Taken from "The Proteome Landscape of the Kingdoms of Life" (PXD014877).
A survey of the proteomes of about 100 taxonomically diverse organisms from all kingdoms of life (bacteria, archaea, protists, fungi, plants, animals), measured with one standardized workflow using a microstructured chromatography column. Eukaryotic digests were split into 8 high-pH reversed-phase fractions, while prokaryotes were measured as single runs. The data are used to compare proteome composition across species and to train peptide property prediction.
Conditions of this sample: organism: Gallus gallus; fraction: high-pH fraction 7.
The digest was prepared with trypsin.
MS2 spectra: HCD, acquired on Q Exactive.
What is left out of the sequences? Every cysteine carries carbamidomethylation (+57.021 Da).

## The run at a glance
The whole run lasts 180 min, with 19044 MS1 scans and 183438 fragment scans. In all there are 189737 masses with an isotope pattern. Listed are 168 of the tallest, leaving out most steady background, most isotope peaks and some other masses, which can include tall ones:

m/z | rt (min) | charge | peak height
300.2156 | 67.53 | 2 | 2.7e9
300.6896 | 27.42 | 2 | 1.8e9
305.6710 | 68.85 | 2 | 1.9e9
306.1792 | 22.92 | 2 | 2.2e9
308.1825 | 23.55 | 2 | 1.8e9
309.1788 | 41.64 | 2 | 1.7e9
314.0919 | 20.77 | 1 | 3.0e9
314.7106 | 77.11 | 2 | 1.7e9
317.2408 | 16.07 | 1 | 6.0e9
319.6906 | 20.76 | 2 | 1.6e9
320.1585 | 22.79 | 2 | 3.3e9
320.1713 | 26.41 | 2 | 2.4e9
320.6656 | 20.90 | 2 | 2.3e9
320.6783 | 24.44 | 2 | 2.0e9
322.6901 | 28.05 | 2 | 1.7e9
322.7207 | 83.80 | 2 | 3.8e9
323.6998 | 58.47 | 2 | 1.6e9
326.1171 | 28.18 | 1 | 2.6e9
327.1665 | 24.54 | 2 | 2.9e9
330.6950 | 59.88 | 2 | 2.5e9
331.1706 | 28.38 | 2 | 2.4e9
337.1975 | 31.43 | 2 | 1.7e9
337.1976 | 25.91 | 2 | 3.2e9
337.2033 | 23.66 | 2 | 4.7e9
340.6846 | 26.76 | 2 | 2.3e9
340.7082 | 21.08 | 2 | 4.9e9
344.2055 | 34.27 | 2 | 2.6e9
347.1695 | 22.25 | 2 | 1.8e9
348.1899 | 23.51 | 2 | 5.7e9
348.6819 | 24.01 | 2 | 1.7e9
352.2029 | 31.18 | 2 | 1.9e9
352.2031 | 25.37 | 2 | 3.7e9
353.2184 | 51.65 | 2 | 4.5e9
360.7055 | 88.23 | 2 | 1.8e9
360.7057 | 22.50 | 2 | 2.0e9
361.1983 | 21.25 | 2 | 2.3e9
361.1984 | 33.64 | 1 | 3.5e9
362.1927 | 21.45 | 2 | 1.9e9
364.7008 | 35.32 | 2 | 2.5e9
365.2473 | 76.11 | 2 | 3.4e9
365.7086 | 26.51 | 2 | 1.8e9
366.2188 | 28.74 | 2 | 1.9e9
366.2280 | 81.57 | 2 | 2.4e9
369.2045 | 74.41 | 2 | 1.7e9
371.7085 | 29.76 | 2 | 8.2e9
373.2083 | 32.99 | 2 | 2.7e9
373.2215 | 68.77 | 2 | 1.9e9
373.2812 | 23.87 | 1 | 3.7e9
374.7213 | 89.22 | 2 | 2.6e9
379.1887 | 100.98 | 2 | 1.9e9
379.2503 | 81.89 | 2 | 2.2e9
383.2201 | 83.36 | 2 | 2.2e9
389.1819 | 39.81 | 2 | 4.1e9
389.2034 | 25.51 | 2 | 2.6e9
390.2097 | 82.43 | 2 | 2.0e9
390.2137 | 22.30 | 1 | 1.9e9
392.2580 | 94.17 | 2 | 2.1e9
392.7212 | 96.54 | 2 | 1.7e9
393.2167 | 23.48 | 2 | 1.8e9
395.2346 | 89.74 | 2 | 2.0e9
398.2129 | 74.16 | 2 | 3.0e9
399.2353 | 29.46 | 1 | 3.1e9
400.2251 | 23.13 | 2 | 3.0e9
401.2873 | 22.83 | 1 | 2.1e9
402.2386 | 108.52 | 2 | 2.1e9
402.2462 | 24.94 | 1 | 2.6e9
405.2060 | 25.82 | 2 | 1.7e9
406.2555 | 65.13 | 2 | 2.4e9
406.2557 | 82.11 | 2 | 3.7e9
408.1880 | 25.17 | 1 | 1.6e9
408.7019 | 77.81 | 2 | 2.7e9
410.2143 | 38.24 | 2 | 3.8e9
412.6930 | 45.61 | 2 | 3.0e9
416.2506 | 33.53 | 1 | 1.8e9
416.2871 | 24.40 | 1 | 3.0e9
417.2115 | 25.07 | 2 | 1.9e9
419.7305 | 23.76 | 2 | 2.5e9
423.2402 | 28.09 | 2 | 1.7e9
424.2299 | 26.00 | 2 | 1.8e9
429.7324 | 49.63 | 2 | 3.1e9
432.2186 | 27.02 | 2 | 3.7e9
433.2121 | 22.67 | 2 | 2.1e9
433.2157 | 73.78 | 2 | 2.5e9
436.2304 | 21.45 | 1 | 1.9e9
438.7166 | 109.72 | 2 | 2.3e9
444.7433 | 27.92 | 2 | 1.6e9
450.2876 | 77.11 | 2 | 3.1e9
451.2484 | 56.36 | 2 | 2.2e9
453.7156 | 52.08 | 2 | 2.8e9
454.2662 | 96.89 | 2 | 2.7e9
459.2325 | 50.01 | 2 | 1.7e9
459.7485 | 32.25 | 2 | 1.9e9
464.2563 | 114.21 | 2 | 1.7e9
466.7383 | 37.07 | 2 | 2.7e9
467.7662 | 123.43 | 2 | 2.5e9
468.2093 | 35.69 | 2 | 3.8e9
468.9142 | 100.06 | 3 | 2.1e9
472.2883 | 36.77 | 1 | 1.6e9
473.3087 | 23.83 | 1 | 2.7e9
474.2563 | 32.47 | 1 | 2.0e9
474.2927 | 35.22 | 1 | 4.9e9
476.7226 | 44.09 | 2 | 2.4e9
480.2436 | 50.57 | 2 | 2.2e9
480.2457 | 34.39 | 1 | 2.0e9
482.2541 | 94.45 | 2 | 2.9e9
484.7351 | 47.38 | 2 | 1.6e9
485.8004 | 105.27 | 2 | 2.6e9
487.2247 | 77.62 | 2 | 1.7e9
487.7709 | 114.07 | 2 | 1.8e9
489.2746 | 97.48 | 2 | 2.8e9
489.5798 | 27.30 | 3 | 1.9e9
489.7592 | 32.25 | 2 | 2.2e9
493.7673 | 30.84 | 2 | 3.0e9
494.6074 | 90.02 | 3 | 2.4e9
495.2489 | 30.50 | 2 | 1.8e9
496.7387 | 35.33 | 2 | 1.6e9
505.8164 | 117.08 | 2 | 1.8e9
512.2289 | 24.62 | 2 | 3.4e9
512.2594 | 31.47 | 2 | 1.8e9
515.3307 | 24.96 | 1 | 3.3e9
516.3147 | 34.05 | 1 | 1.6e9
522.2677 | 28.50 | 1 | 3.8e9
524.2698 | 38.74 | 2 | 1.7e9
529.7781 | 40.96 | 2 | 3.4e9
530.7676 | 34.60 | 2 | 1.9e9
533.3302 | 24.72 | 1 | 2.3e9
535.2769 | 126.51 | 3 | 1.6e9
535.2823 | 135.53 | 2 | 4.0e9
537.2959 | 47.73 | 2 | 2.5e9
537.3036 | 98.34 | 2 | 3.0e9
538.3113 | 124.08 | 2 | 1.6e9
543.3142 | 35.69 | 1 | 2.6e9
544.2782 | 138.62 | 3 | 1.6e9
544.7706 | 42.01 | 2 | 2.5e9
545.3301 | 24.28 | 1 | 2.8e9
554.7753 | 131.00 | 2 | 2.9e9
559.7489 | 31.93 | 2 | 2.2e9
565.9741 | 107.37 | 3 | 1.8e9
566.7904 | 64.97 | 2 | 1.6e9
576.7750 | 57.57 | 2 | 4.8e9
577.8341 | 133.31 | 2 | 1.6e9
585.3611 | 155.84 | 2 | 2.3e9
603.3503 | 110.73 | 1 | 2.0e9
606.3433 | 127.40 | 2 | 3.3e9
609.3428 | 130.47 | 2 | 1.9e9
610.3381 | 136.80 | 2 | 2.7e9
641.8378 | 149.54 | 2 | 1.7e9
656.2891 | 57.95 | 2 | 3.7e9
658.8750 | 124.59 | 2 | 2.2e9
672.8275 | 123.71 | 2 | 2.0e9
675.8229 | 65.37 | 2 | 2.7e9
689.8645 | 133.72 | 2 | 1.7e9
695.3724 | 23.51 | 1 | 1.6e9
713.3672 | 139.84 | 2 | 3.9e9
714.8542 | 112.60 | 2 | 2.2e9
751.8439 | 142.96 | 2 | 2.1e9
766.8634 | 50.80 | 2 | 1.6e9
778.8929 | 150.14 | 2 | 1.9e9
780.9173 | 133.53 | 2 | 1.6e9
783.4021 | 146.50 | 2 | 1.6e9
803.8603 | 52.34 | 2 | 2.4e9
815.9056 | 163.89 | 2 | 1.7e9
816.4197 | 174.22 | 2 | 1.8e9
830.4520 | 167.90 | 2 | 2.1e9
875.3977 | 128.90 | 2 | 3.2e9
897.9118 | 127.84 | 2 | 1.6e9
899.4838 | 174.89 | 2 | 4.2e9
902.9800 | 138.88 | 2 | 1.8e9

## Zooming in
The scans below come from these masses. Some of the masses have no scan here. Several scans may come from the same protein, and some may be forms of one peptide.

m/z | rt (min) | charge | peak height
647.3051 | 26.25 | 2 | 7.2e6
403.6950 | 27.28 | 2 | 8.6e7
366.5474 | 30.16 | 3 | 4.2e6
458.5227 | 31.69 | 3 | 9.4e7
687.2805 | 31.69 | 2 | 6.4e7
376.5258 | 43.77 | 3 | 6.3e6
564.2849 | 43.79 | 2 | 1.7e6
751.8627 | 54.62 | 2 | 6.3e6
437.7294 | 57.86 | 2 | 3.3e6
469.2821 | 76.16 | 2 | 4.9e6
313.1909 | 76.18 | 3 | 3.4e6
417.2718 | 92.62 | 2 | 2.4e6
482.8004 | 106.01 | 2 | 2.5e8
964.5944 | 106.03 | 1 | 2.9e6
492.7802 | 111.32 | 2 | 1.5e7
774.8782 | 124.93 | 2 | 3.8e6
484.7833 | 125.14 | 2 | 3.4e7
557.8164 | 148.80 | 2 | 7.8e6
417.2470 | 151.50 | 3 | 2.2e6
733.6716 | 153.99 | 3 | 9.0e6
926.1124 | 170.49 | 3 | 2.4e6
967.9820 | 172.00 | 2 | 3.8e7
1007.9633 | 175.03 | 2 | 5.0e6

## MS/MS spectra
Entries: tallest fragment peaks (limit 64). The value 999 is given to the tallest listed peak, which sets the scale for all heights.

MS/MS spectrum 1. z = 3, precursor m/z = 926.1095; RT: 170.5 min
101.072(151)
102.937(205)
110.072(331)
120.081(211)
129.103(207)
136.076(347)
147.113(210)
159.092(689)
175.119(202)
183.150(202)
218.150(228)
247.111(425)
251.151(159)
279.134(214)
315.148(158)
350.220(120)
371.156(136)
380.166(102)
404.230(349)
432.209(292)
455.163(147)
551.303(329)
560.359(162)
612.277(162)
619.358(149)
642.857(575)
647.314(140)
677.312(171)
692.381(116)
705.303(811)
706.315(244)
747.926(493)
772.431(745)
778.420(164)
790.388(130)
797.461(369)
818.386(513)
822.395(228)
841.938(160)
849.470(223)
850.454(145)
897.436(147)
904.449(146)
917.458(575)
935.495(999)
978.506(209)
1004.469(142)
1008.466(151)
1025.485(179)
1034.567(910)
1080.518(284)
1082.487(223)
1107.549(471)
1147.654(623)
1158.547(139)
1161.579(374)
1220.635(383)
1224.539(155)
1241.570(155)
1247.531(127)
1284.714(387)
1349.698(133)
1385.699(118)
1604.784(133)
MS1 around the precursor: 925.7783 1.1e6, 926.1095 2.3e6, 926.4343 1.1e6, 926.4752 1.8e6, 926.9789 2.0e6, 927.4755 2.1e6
Interpreted peaks: 101.072 -> a_1; 110.072 -> immonium H; 120.081 -> immonium F; 129.103 -> y_1-H2O; 136.076 -> immonium Y; 147.113 -> y_1; 159.092 -> immonium W; 218.150 -> y_2; 380.166 -> b_3; 404.230 -> y_3; 551.303 -> y_4; 612.277 -> b_11-H2O++; 778.420 -> y_6; 849.470 -> y_7; 978.506 -> y_8; 1008.466 -> b_9-NH3; 1025.485 -> b_9; 1107.549 -> y_9; 1220.635 -> y_10; 1224.539 -> b_11-NH3; 1241.570 -> b_11
Assignment: QHNPTQYGVSEWQLEEAQVFWAK isolated at M+1, 95%
Source protein: non-specific serine/threonine protein kinase (ATM, A0A8V0XI18)

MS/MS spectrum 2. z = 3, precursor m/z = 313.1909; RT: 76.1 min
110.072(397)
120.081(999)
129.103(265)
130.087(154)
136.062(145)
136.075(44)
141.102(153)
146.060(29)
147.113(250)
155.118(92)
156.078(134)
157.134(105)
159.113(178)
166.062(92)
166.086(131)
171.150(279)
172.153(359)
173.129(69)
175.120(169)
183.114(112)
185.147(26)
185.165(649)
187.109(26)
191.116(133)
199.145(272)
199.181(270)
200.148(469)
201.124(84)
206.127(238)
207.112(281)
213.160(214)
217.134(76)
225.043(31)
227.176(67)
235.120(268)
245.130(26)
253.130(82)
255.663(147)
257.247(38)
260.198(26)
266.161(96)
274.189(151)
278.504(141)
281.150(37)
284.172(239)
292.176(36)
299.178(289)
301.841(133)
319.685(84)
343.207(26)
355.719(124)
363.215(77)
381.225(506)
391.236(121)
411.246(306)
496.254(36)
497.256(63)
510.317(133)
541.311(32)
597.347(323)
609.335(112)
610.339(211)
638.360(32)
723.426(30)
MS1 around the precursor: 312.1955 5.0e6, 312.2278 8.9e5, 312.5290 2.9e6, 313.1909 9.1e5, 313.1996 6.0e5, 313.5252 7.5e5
Interpreted peaks: 110.072 -> immonium H; 175.120 -> y_1; 206.127 -> y_3++; 255.663 -> y_4++; 274.189 -> y_2; 299.178 -> y_5++; 355.719 -> y_6++; 411.246 -> y_3; 510.317 -> y_4; 597.347 -> y_5
Assignment: NILSVHVR, 95%
Source protein: non-specific serine/threonine protein kinase (ATM, A0A8V0XI18)

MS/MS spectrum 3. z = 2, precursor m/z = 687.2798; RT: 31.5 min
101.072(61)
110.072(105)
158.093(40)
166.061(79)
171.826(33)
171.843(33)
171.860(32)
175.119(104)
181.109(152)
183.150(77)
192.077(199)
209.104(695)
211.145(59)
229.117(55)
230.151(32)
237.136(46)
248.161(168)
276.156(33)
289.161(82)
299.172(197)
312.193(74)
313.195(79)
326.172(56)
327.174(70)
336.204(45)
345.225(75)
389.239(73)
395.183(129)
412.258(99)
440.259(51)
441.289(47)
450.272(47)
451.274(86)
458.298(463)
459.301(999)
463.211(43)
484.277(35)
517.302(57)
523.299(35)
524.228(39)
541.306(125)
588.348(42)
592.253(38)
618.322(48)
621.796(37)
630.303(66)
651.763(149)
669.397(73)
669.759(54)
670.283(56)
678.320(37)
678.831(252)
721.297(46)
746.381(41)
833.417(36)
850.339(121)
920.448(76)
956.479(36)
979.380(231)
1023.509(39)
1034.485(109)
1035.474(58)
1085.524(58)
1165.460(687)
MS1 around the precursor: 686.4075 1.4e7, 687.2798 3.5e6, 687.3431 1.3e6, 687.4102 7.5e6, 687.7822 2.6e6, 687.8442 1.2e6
Interpreted peaks: 101.072 -> immonium Q; 110.072 -> immonium H; 158.093 -> y_1-NH3; 175.119 -> y_1; 181.109 -> a_2; 209.104 -> b_2; 395.183 -> b_3; 463.211 -> y_3; 524.228 -> b_4; 592.253 -> y_4; 651.763 -> y_9++; 721.297 -> y_5; 850.339 -> y_6; 979.380 -> y_7; 1165.460 -> y_8
Assignment: AHWEEEECQR, 99%
Source protein: Enolase-phosphatase E1 (ENOPH1, A0A1L1RQM2)
Likely interfering peptide: NPQNSSQSADGLR [z=2] - 345.225 -> y_3; 618.322 -> y_6; 746.381 -> y_7; 833.417 -> y_8; 920.448 -> y_9; 1034.485 -> y_10

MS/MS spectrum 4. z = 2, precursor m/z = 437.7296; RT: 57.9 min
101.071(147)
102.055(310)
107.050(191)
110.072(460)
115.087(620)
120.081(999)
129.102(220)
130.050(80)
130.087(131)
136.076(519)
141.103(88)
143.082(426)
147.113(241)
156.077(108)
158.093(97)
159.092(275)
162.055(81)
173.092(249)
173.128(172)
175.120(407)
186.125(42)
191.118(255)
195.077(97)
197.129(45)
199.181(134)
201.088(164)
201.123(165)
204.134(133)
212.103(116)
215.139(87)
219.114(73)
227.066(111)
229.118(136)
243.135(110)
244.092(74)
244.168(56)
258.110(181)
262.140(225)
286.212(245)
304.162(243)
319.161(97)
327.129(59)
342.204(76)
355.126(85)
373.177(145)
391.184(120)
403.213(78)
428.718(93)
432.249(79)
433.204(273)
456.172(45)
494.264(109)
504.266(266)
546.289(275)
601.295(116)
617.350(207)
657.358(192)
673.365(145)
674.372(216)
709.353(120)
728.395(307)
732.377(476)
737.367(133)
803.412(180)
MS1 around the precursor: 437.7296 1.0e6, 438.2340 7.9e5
Interpreted peaks: 102.055 -> immonium E; 115.087 -> a_2; 129.102 -> y_1-H2O; 130.087 -> y_1-NH3; 143.082 -> b_2; 147.113 -> y_1; 258.110 -> b_3; 262.140 -> y_2; 342.204 -> internal-DLL; 373.177 -> y_3-H2O; 391.184 -> y_3; 504.266 -> y_4; 617.350 -> y_5; 732.377 -> y_6; 803.412 -> y_7
Assignment: AADLLEDK, 99%
Source protein: non-specific serine/threonine protein kinase (ATM, A0A8V0XI18)

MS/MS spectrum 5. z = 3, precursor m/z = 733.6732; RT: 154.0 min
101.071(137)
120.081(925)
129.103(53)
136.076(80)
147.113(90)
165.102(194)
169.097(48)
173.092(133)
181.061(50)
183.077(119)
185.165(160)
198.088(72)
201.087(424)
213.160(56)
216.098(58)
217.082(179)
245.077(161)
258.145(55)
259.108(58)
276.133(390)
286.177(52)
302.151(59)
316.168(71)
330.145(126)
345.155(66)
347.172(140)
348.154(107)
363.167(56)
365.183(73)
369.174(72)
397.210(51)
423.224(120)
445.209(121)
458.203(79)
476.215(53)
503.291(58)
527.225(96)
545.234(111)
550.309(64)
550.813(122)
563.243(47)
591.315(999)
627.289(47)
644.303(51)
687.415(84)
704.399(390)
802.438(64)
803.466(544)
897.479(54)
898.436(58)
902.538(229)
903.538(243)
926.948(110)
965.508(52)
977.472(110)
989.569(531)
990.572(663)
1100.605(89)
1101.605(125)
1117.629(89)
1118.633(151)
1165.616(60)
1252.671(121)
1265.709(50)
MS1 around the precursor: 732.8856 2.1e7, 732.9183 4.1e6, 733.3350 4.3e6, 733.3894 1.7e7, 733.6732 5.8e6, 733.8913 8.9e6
Interpreted peaks: 101.071 -> immonium Q; 136.076 -> immonium Y; 217.082 -> a_2; 245.077 -> b_2; 503.291 -> y_4; 687.415 -> y_6; 802.438 -> y_7; 898.436 -> y_16++; 926.948 -> y_17++; 965.508 -> y_8; 977.472 -> y_18++; 1165.616 -> y_10
Assignment: DETGGSGYHESLYDALQSLR isolated at M+1, 90%
Source protein: non-specific serine/threonine protein kinase (ATM, A0A8V0XI18)

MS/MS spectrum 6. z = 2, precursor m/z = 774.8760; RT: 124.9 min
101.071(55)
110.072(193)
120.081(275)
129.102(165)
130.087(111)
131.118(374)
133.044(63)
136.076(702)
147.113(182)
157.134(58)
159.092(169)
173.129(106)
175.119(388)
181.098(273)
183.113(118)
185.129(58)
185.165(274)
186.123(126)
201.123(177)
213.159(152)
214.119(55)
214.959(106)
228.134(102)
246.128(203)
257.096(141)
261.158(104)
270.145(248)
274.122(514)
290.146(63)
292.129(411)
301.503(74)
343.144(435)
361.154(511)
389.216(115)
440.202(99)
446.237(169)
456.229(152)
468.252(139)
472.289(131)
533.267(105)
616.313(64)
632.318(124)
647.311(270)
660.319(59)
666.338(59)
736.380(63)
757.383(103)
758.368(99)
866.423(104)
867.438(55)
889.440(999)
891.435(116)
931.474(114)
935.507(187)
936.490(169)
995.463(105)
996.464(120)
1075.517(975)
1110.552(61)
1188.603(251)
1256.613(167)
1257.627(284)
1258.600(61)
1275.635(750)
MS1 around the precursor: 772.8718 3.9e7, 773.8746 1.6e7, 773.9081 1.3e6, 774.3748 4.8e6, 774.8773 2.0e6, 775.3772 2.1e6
Interpreted peaks: 133.044 -> immonium C(cam); 159.092 -> immonium W; 173.129 -> internal-SL-CO; 175.119 -> y_1; 183.113 -> internal-SL-H2O; 201.123 -> internal-SL; 246.128 -> a_2; 274.122 -> b_2; 290.146 -> y_2; 343.144 -> b_3-H2O; 361.154 -> b_3; 389.216 -> y_3; 446.237 -> y_4; 456.229 -> b_4-H2O; 533.267 -> y_5; 647.311 -> y_6; 660.319 -> b_5; 889.440 -> y_8; 1075.517 -> y_9; 1188.603 -> y_10; 1257.627 -> y_11-H2O; 1258.600 -> y_11-NH3; 1275.635 -> y_11
Assignment: LCSLWLENSGVDR, 99%
Source protein: non-specific serine/threonine protein kinase (ATM, A0A8V0XI18)

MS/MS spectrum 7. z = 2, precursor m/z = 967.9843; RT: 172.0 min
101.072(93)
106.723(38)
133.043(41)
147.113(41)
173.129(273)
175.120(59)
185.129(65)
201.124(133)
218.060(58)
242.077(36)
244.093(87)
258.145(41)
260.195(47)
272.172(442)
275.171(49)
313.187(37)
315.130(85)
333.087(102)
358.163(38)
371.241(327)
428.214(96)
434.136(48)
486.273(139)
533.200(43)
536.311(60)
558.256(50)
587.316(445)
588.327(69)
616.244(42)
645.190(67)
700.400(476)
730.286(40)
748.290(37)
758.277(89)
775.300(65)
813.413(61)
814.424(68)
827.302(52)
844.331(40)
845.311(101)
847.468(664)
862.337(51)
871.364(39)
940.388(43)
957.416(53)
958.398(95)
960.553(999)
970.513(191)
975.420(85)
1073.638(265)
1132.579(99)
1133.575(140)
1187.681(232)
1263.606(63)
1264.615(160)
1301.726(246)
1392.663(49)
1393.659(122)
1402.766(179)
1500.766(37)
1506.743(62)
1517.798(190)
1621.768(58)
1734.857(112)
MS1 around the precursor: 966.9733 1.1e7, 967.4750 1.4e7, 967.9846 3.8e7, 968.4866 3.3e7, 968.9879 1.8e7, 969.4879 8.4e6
Interpreted peaks: 133.043 -> immonium C(cam); 173.129 -> a_2; 175.120 -> y_1; 201.124 -> b_2; 218.060 -> internal-GC; 258.145 -> b_3; 272.172 -> y_2; 333.087 -> internal-GCD; 371.241 -> y_3; 434.136 -> internal-GCDT; 486.273 -> y_4; 533.200 -> b_5; 587.316 -> y_5; 616.244 -> b_6-H2O; 700.400 -> y_6; 730.286 -> b_7-H2O; 748.290 -> b_7; 844.331 -> b_8-H2O; 845.311 -> b_8-NH3; 847.468 -> y_7; 862.337 -> b_8; 957.416 -> b_9-H2O; 958.398 -> b_9-NH3; 960.553 -> y_8; 975.420 -> b_9; 1073.638 -> y_9; 1187.681 -> y_10; 1301.726 -> y_11; 1402.766 -> y_12; 1500.766 -> y_13-NH3; 1517.798 -> y_13; 1734.857 -> y_15
Assignment: SIGCDTNNILFLTDVPR, 99%
Source protein: Enolase-phosphatase E1 (ENOPH1, A0A1L1RQM2)

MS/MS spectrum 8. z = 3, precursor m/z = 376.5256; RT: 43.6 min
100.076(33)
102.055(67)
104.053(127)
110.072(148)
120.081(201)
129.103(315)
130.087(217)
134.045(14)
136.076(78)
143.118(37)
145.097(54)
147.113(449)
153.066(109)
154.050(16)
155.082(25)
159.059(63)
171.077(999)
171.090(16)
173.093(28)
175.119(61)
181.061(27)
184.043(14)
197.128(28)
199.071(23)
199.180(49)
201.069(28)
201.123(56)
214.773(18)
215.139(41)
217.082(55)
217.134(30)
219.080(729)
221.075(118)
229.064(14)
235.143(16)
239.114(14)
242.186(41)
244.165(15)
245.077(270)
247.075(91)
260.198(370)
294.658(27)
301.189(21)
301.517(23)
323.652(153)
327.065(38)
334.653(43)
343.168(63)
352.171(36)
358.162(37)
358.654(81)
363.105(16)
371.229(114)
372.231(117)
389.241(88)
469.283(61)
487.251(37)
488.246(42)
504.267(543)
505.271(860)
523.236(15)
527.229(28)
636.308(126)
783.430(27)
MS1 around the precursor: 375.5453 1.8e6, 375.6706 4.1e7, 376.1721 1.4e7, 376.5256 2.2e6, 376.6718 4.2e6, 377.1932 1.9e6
Interpreted peaks: 110.072 -> immonium H; 120.081 -> immonium F; 129.103 -> y_1-H2O; 130.087 -> y_1-NH3; 136.076 -> immonium Y; 147.113 -> y_1; 217.134 -> a_2; 235.143 -> y_5++; 244.165 -> y_2; 301.189 -> y_3; 372.231 -> y_4; 469.283 -> y_5
Assignment: PFYNHPAGPK, 60%; else something else, 40%
Source protein: Mitochondrial pyruvate carrier (MPC2, F1NU06), if the peptide is right

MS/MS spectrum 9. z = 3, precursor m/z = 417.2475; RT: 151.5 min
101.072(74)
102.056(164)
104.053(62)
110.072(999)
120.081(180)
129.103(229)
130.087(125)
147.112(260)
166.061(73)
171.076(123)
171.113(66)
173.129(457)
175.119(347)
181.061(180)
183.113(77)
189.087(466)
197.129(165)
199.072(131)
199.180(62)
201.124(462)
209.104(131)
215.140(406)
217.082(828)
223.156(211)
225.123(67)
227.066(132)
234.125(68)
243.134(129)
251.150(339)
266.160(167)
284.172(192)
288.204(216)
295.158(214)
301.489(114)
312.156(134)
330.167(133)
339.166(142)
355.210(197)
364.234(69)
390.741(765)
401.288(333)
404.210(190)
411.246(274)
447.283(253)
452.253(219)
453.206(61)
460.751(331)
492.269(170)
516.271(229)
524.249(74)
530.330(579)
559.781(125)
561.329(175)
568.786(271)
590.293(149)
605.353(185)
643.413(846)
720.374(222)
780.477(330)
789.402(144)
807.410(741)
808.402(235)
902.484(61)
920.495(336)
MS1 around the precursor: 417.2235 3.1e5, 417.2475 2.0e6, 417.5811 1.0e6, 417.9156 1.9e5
Interpreted peaks: 101.072 -> a_1; 102.056 -> immonium E; 110.072 -> immonium H; 175.119 -> y_1; 227.066 -> b_2-NH3; 288.204 -> y_2; 295.158 -> b_5-H2O++; 339.166 -> b_3-H2O; 364.234 -> internal-LLH; 390.741 -> y_6++; 401.288 -> y_3; 411.246 -> prec-H2O+++; 447.283 -> y_7++; 452.253 -> b_4-H2O; 530.330 -> y_4; 590.293 -> b_5-NH3; 643.413 -> y_5; 780.477 -> y_6
Assignment: QDLLHLEILR, 99%
Source protein: non-specific serine/threonine protein kinase (ATM, A0A8V0XI18)

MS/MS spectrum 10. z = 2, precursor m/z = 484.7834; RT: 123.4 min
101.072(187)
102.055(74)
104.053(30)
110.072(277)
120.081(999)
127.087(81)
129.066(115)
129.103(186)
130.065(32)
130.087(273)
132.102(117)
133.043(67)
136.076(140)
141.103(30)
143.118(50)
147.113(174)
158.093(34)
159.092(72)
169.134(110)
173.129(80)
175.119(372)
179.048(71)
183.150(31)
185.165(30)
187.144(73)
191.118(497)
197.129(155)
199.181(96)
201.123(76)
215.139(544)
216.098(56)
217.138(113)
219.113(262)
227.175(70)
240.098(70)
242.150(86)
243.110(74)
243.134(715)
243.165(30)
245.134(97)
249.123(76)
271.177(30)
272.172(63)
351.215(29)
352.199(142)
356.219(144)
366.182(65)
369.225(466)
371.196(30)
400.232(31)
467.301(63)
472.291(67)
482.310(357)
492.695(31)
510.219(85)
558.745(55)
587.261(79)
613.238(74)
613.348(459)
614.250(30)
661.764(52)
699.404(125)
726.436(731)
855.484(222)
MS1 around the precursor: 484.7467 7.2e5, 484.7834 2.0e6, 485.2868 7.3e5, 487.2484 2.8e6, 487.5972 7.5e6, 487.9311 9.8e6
Interpreted peaks: 102.055 -> immonium E; 104.053 -> immonium M; 158.093 -> y_1-NH3; 175.119 -> y_1; 215.139 -> a_2; 217.138 -> internal-LM-CO; 243.134 -> b_2; 245.134 -> internal-LM; 272.172 -> y_2; 351.215 -> y_3-H2O; 352.199 -> y_3-NH3; 356.219 -> b_3; 369.225 -> y_3; 482.310 -> y_4; 613.348 -> y_5; 726.436 -> y_6; 855.484 -> y_7
Assignment: IELMLPPR, 50%; else IEIMLPPR, 50%
These differ only by I and L, which have the same mass.
Source protein: Mitochondrial pyruvate carrier (MPC2, F1NU06)

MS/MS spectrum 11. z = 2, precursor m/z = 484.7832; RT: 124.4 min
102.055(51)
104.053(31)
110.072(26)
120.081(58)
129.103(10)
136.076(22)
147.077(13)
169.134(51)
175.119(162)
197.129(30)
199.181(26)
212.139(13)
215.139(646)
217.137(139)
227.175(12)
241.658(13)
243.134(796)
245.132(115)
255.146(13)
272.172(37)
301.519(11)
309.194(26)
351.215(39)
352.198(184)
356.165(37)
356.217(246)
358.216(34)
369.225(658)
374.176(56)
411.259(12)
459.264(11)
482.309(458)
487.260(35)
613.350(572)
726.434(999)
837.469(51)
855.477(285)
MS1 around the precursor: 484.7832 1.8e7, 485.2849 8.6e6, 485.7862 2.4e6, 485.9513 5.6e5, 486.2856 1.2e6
Interpreted peaks: 102.055 -> immonium E; 104.053 -> immonium M; 175.119 -> y_1; 215.139 -> a_2; 217.137 -> internal-LM-CO; 241.658 -> y_4++; 243.134 -> b_2; 245.132 -> internal-LM; 255.146 -> y_2-NH3; 272.172 -> y_2; 351.215 -> y_3-H2O; 352.198 -> y_3-NH3; 356.165 -> internal-ELM-H2O; 356.217 -> b_3; 358.216 -> internal-LML; 369.225 -> y_3; 374.176 -> internal-ELM; 459.264 -> a_4; 482.309 -> y_4; 487.260 -> b_4; 613.350 -> y_5; 726.434 -> y_6; 837.469 -> y_7-H2O; 855.477 -> y_7
Assignment: IELMLPPR, 50%; else IEIMLPPR, 50%
These differ only by I and L, which have the same mass.
Source protein: Mitochondrial pyruvate carrier (MPC2, F1NU06)

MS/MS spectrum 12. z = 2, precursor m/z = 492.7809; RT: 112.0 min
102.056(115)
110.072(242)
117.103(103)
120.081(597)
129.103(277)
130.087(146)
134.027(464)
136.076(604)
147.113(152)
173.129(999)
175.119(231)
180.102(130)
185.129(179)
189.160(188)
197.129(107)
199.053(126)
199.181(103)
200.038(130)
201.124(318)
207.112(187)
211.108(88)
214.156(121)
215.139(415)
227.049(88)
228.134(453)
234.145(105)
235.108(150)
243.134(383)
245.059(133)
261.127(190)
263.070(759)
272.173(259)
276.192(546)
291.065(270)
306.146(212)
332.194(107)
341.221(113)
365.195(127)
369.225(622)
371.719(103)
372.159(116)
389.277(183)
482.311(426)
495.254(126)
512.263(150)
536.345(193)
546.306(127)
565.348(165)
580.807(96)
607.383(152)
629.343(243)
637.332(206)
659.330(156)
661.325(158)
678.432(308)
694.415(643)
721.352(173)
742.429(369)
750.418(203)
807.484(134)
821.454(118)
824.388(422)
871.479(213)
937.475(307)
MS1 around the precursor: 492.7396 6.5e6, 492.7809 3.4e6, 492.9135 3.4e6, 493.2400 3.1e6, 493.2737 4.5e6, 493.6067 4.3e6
Interpreted peaks: 102.056 -> immonium E; 175.119 -> y_1; 215.139 -> a_2; 243.134 -> b_2; 272.173 -> y_2; 369.225 -> y_3; 371.719 -> y_6++; 482.311 -> y_4; 565.348 -> y_5-CH4SO; 629.343 -> y_5; 678.432 -> y_6-CH4SO; 742.429 -> y_6; 871.479 -> y_7
Assignment: IELM[Oxidation]LPPR, 50%; else IEIM[Oxidation]LPPR, 50%
These differ only by I and L, which have the same mass.
Source protein: Mitochondrial pyruvate carrier (MPC2, F1NU06)

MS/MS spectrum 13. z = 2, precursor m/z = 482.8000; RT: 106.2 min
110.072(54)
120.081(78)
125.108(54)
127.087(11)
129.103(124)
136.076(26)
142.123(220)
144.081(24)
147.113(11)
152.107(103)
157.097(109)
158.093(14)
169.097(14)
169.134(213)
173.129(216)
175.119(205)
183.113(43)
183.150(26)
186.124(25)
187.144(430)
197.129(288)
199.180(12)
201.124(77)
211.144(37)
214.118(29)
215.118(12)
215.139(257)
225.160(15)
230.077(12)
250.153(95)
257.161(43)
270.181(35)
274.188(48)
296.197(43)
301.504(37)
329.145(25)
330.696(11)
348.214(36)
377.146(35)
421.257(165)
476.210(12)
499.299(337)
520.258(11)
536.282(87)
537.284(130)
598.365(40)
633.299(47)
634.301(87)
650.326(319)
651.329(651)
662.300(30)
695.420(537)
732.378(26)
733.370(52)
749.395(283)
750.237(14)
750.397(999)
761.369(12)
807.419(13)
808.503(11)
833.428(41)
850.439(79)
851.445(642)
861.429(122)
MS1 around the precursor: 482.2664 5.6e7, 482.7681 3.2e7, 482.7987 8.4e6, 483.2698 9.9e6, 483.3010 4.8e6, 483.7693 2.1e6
Interpreted peaks: 129.103 -> a_2; 157.097 -> b_2; 158.093 -> y_1-NH3; 175.119 -> y_1; 250.153 -> y_5++; 257.161 -> y_2-NH3; 270.181 -> b_3; 274.188 -> y_2; 348.214 -> y_7++; 499.299 -> y_5; 598.365 -> y_6; 695.420 -> y_7; 808.503 -> y_8
Assignment: GVLPVPAGVR, 99%
Source protein: Enolase-phosphatase E1 (ENOPH1, A0A1L1RQM2)

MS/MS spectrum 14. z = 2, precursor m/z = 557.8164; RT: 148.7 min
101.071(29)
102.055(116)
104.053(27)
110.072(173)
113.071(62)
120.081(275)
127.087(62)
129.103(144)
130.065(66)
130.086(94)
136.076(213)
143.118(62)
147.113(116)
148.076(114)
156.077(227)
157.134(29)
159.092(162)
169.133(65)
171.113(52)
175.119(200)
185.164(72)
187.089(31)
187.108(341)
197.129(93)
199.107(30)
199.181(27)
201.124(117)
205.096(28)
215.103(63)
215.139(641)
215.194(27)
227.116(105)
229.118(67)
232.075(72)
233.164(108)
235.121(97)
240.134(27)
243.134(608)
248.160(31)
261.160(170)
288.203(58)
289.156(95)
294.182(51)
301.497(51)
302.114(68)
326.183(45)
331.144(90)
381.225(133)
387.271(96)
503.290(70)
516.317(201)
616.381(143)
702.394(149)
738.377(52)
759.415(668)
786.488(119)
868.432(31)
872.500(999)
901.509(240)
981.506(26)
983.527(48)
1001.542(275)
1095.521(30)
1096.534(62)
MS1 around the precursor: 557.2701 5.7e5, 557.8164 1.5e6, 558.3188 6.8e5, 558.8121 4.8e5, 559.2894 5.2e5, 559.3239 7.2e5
Interpreted peaks: 102.055 -> immonium E; 143.118 -> internal-LG-CO; 159.092 -> immonium W; 171.113 -> internal-LG; 175.119 -> y_1; 201.124 -> internal-EV-CO; 215.139 -> a_2; 229.118 -> internal-EV; 243.134 -> b_2; 288.203 -> y_2; 387.271 -> y_3; 516.317 -> y_4; 702.394 -> y_5; 759.415 -> y_6; 872.500 -> y_7; 983.527 -> y_8-H2O; 1001.542 -> y_8
Assignment: IELGWEVIR, 99%
Source protein: non-specific serine/threonine protein kinase (ATM, A0A8V0XI18)
Likely interfering peptide: DVDGLLQSLR [z=2] - 215.103 -> b_2; 503.290 -> y_4; 616.381 -> y_5; 786.488 -> y_7; 901.509 -> y_8

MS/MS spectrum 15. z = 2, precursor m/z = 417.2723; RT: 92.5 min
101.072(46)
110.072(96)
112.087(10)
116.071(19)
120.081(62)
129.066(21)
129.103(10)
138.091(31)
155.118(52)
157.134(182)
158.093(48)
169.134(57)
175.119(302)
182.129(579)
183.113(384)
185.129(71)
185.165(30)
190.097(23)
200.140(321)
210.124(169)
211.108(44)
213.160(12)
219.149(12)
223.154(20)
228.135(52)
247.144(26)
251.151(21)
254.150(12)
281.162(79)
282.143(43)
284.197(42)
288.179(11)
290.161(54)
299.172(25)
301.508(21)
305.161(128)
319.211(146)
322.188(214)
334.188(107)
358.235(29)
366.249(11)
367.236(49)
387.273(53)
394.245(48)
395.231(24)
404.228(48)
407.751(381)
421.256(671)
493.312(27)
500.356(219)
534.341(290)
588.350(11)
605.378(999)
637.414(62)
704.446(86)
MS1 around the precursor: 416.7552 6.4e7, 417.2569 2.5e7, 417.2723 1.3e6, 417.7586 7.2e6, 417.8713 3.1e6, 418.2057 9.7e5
Interpreted peaks: 110.072 -> immonium H; 112.087 -> immonium R-NH3; 158.093 -> y_1-NH3; 169.134 -> a_2; 175.119 -> y_1; 319.211 -> y_5++; 334.188 -> b_3; 387.273 -> y_3; 500.356 -> y_4; 637.414 -> y_5
Assignment: VPHLVIR, 95%
Source protein: non-specific serine/threonine protein kinase (ATM, A0A8V0XI18)

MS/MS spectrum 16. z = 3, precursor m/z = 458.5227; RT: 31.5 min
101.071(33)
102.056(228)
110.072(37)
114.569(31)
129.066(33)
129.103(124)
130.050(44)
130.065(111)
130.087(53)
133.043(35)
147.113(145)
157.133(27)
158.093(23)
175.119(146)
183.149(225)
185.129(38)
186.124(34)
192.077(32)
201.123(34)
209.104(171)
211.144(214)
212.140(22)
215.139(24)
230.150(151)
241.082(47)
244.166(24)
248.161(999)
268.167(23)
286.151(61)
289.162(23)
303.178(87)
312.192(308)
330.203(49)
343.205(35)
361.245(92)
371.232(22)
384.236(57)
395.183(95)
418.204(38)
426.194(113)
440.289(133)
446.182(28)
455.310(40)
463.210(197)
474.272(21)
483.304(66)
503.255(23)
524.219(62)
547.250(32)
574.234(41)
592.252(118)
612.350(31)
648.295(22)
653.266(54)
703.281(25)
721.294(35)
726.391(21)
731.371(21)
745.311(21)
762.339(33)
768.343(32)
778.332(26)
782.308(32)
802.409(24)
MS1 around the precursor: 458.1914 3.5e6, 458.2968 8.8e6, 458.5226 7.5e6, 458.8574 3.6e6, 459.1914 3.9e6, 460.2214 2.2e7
Same neutral mass as scan 3, in a different charge state and at about the same time. The peaks in common include that scan's b_2, b_3, y_1, y_3, y_4 and y_5.
Interpreted peaks: 101.071 -> immonium Q; 102.056 -> immonium E; 110.072 -> immonium H; 133.043 -> immonium C(cam); 158.093 -> y_1-NH3; 175.119 -> y_1; 209.104 -> b_2; 286.151 -> y_2-NH3; 303.178 -> y_2; 395.183 -> b_3; 446.182 -> y_3-NH3; 463.210 -> y_3; 592.252 -> y_4; 653.266 -> b_5; 703.281 -> y_5-H2O; 721.294 -> y_5; 782.308 -> b_6
Assignment: AHWEEEECQR, 99%
Source protein: Enolase-phosphatase E1 (ENOPH1, A0A1L1RQM2)

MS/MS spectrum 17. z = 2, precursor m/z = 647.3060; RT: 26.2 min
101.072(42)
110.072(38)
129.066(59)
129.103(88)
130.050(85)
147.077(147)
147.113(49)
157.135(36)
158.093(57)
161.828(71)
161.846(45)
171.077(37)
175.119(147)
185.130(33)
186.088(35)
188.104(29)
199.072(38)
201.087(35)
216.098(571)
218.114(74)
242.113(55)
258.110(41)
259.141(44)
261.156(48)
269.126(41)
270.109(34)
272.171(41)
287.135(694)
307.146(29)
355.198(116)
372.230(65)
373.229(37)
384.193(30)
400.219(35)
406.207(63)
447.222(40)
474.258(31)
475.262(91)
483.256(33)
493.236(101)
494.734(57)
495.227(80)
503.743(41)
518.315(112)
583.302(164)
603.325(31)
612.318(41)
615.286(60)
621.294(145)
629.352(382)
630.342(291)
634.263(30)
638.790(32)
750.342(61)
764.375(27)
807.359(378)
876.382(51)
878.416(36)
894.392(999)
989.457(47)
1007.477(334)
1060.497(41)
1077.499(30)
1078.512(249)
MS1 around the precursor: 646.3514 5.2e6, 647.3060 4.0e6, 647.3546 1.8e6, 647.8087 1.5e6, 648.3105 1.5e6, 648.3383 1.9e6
Interpreted peaks: 101.072 -> immonium Q; 157.135 -> internal-AL-CO; 158.093 -> y_1-NH3; 175.119 -> y_1; 185.130 -> internal-AL; 186.088 -> internal-NA; 188.104 -> a_2; 199.072 -> b_2-NH3; 216.098 -> b_2; 258.110 -> internal-EQ; 259.141 -> a_3; 269.126 -> b_3-H2O; 270.109 -> b_3-NH3; 287.135 -> b_3; 400.219 -> b_4; 406.207 -> y_4; 493.236 -> y_5; 621.294 -> y_6; 638.790 -> prec-NH3++; 750.342 -> y_7; 807.359 -> y_8; 876.382 -> y_9-H2O; 894.392 -> y_9; 1007.477 -> y_10; 1060.497 -> y_11-H2O; 1078.512 -> y_11
Assignment: TNALSGEQSGSSR, 99%
Source protein: DNA-directed RNA polymerase II subunit GRINL1A (A0A8V0ZKV7)

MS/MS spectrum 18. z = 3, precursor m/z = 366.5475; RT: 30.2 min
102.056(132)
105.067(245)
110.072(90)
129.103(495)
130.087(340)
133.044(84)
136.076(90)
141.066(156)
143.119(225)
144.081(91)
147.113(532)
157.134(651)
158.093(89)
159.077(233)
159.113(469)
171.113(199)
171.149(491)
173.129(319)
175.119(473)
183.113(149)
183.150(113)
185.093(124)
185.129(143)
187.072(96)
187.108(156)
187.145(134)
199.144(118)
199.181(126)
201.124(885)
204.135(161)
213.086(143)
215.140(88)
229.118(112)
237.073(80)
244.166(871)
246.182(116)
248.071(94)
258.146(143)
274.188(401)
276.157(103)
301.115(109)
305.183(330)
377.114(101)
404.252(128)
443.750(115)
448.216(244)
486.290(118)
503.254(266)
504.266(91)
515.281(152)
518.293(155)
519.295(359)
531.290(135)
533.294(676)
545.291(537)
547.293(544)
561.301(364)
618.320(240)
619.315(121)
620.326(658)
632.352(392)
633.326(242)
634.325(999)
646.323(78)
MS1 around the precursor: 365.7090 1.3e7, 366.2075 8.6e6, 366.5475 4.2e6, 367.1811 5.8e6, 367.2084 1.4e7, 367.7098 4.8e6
Interpreted peaks: 102.056 -> immonium E; 129.103 -> y_1-H2O; 130.087 -> y_1-NH3; 147.113 -> y_1; 159.113 -> y_3++; 173.129 -> a_2; 183.113 -> b_2-H2O; 187.108 -> y_2-NH3; 201.124 -> b_2; 204.135 -> y_2; 258.146 -> b_3; 404.252 -> y_4; 515.281 -> y_5-H2O; 533.294 -> y_5
Assignment: LSGPIPESIGK, 90%

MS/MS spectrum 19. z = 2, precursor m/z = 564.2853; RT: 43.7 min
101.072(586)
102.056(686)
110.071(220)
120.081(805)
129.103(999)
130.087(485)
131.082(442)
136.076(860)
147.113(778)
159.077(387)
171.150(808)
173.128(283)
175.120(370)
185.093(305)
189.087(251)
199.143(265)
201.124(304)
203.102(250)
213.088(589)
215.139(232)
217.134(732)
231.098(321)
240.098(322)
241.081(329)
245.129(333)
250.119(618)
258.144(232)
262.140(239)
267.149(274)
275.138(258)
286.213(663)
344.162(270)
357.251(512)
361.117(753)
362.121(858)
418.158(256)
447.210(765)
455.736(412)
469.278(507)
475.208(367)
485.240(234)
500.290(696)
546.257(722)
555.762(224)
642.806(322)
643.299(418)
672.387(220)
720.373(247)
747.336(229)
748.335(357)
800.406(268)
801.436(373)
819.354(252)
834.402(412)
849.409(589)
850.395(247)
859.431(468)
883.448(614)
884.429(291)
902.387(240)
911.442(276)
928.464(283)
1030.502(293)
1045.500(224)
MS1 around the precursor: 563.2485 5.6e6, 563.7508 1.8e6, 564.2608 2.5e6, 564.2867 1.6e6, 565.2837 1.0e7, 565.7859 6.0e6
Interpreted peaks: 110.071 -> immonium H; 120.081 -> immonium F; 129.103 -> y_1-H2O; 130.087 -> y_1-NH3; 136.076 -> immonium Y; 147.113 -> y_1; 217.134 -> a_2; 245.129 -> b_2; 469.278 -> y_5; 720.373 -> y_7; 883.448 -> y_8; 1030.502 -> y_9
Assignment: PFYNHPAGPK, 80%; else something else, 20%
Source protein: Mitochondrial pyruvate carrier (MPC2, F1NU06), if the peptide is right

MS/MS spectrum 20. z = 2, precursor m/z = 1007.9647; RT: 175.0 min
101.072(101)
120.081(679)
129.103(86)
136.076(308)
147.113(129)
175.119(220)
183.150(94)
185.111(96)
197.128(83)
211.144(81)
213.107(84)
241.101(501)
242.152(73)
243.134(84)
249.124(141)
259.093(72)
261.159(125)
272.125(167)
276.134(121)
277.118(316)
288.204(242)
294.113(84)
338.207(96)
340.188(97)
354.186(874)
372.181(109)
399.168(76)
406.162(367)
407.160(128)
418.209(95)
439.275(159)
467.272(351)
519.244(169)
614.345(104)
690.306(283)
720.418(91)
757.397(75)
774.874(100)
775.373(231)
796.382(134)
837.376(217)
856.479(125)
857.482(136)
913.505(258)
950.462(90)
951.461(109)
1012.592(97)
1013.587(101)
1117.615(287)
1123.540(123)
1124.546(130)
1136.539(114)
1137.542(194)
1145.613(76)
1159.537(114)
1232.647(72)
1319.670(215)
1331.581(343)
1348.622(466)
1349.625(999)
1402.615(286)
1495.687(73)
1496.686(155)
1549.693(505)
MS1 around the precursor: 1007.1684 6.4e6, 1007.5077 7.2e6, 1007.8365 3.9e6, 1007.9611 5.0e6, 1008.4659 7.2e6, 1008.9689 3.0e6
Interpreted peaks: 120.081 -> immonium F; 175.119 -> y_1; 249.124 -> a_2; 277.118 -> b_2; 399.168 -> internal-PDW; 406.162 -> b_3; 519.244 -> b_4; 690.306 -> y_6; 796.382 -> y_13-NH3++; 837.376 -> y_7; 950.462 -> y_8; 951.461 -> y_8 isotope; 1136.539 -> y_9; 1137.542 -> y_9 isotope; 1159.537 -> b_9-H2O; 1331.581 -> y_11-NH3; 1348.622 -> y_11; 1349.625 -> y_11 isotope; 1495.687 -> y_12; 1496.686 -> y_12 isotope
Assignment: FEELFPDWIFPSESDR isolated at M+1, 99%
Source protein: Mitogen-activated protein kinase 9 (MAPK9, P79996)

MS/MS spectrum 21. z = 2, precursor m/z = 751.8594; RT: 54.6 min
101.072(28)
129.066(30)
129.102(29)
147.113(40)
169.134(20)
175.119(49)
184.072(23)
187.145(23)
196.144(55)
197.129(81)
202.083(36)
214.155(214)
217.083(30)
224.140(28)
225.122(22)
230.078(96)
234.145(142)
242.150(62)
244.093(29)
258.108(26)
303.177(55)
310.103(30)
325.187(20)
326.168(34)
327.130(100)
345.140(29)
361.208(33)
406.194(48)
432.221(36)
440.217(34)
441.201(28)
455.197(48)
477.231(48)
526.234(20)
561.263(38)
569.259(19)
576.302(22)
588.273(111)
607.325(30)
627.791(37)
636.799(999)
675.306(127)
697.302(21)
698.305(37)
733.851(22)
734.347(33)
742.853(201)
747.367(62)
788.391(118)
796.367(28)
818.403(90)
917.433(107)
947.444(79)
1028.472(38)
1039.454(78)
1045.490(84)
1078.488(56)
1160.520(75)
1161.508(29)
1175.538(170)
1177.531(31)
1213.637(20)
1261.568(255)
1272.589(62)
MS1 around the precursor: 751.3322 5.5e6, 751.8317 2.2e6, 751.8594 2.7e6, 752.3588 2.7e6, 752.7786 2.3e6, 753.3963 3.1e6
Interpreted peaks: 101.072 -> a_1; 175.119 -> y_1; 214.155 -> a_2; 224.140 -> b_2-H2O; 225.122 -> b_2-NH3; 242.150 -> b_2; 303.177 -> y_2; 325.187 -> b_3-H2O; 326.168 -> b_3-NH3; 327.130 -> internal-TDQ-H2O; 345.140 -> internal-TDQ; 432.221 -> y_3; 440.217 -> b_4-H2O; 441.201 -> b_4-NH3; 561.263 -> y_4; 569.259 -> b_5-NH3; 675.306 -> y_5; 698.305 -> b_6-NH3; 742.853 -> prec-H2O++; 788.391 -> y_6; 917.433 -> y_7; 1028.472 -> y_8-NH3; 1045.490 -> y_8; 1160.520 -> y_9; 1261.568 -> y_10
Assignment: QITDQELNEEQR, 99%
Source protein: Histone H2A deubiquitinase MYSM1 (MYSM1, Q5F3F2)

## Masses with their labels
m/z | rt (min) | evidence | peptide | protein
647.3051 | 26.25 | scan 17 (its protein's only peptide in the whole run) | TNALSGEQSGSSR | DNA-directed RNA polymerase II subunit GRINL1A (A0A8V0ZKV7) (rests on one peptide)
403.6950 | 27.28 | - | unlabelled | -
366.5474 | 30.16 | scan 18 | LSGPIPESIGK | -
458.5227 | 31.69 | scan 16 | AHWEEEECQR | ENOPH1
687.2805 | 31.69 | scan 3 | AHWEEEECQR | ENOPH1
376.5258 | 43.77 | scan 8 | PFYNHPAGPK (uncertain) | MPC2, if the peptide is right
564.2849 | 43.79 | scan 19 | PFYNHPAGPK (uncertain) | MPC2, if the peptide is right
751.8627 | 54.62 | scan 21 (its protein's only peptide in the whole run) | QITDQELNEEQR | MYSM1 (rests on one peptide)
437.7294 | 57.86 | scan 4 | AADLLEDK | ATM
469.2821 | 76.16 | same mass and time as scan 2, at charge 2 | NILSVHVR | ATM
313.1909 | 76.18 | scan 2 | NILSVHVR | ATM
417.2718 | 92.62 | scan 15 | VPHLVIR | ATM
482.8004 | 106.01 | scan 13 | GVLPVPAGVR | ENOPH1
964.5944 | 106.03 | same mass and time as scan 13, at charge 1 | GVLPVPAGVR | ENOPH1
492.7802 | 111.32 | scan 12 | IELM[Oxidation]LPPR (I or L uncertain) | MPC2
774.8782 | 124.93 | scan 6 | LCSLWLENSGVDR | ATM
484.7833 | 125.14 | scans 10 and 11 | IELMLPPR (I or L uncertain) | MPC2
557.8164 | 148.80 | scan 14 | IELGWEVIR | ATM
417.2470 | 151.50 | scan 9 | QDLLHLEILR | ATM
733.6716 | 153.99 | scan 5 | DETGGSGYHESLYDALQSLR isolated at M+1 | ATM
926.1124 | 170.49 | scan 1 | QHNPTQYGVSEWQLEEAQVFWAK isolated at M+1 | ATM
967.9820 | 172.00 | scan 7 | SIGCDTNNILFLTDVPR | ENOPH1
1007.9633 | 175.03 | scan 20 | FEELFPDWIFPSESDR isolated at M+1 | MAPK9

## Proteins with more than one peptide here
- Scans 1, 2, 4, 5, 6, 9, 14 and 15: 8 peptides of non-specific serine/threonine protein kinase (ATM, A0A8V0XI18). These scans cover residues 387-395, 893-902, 1258-1264, 1702-1709, 1863-1870, 2125-2144, 2292-2314 and 2501-2513 of its 3070 residues.
- Scans 3, 7, 13 and 16: 3 peptides of Enolase-phosphatase E1 (ENOPH1, A0A1L1RQM2). These scans cover residues 49-58, 92-101 and 246-262 of its 308 residues.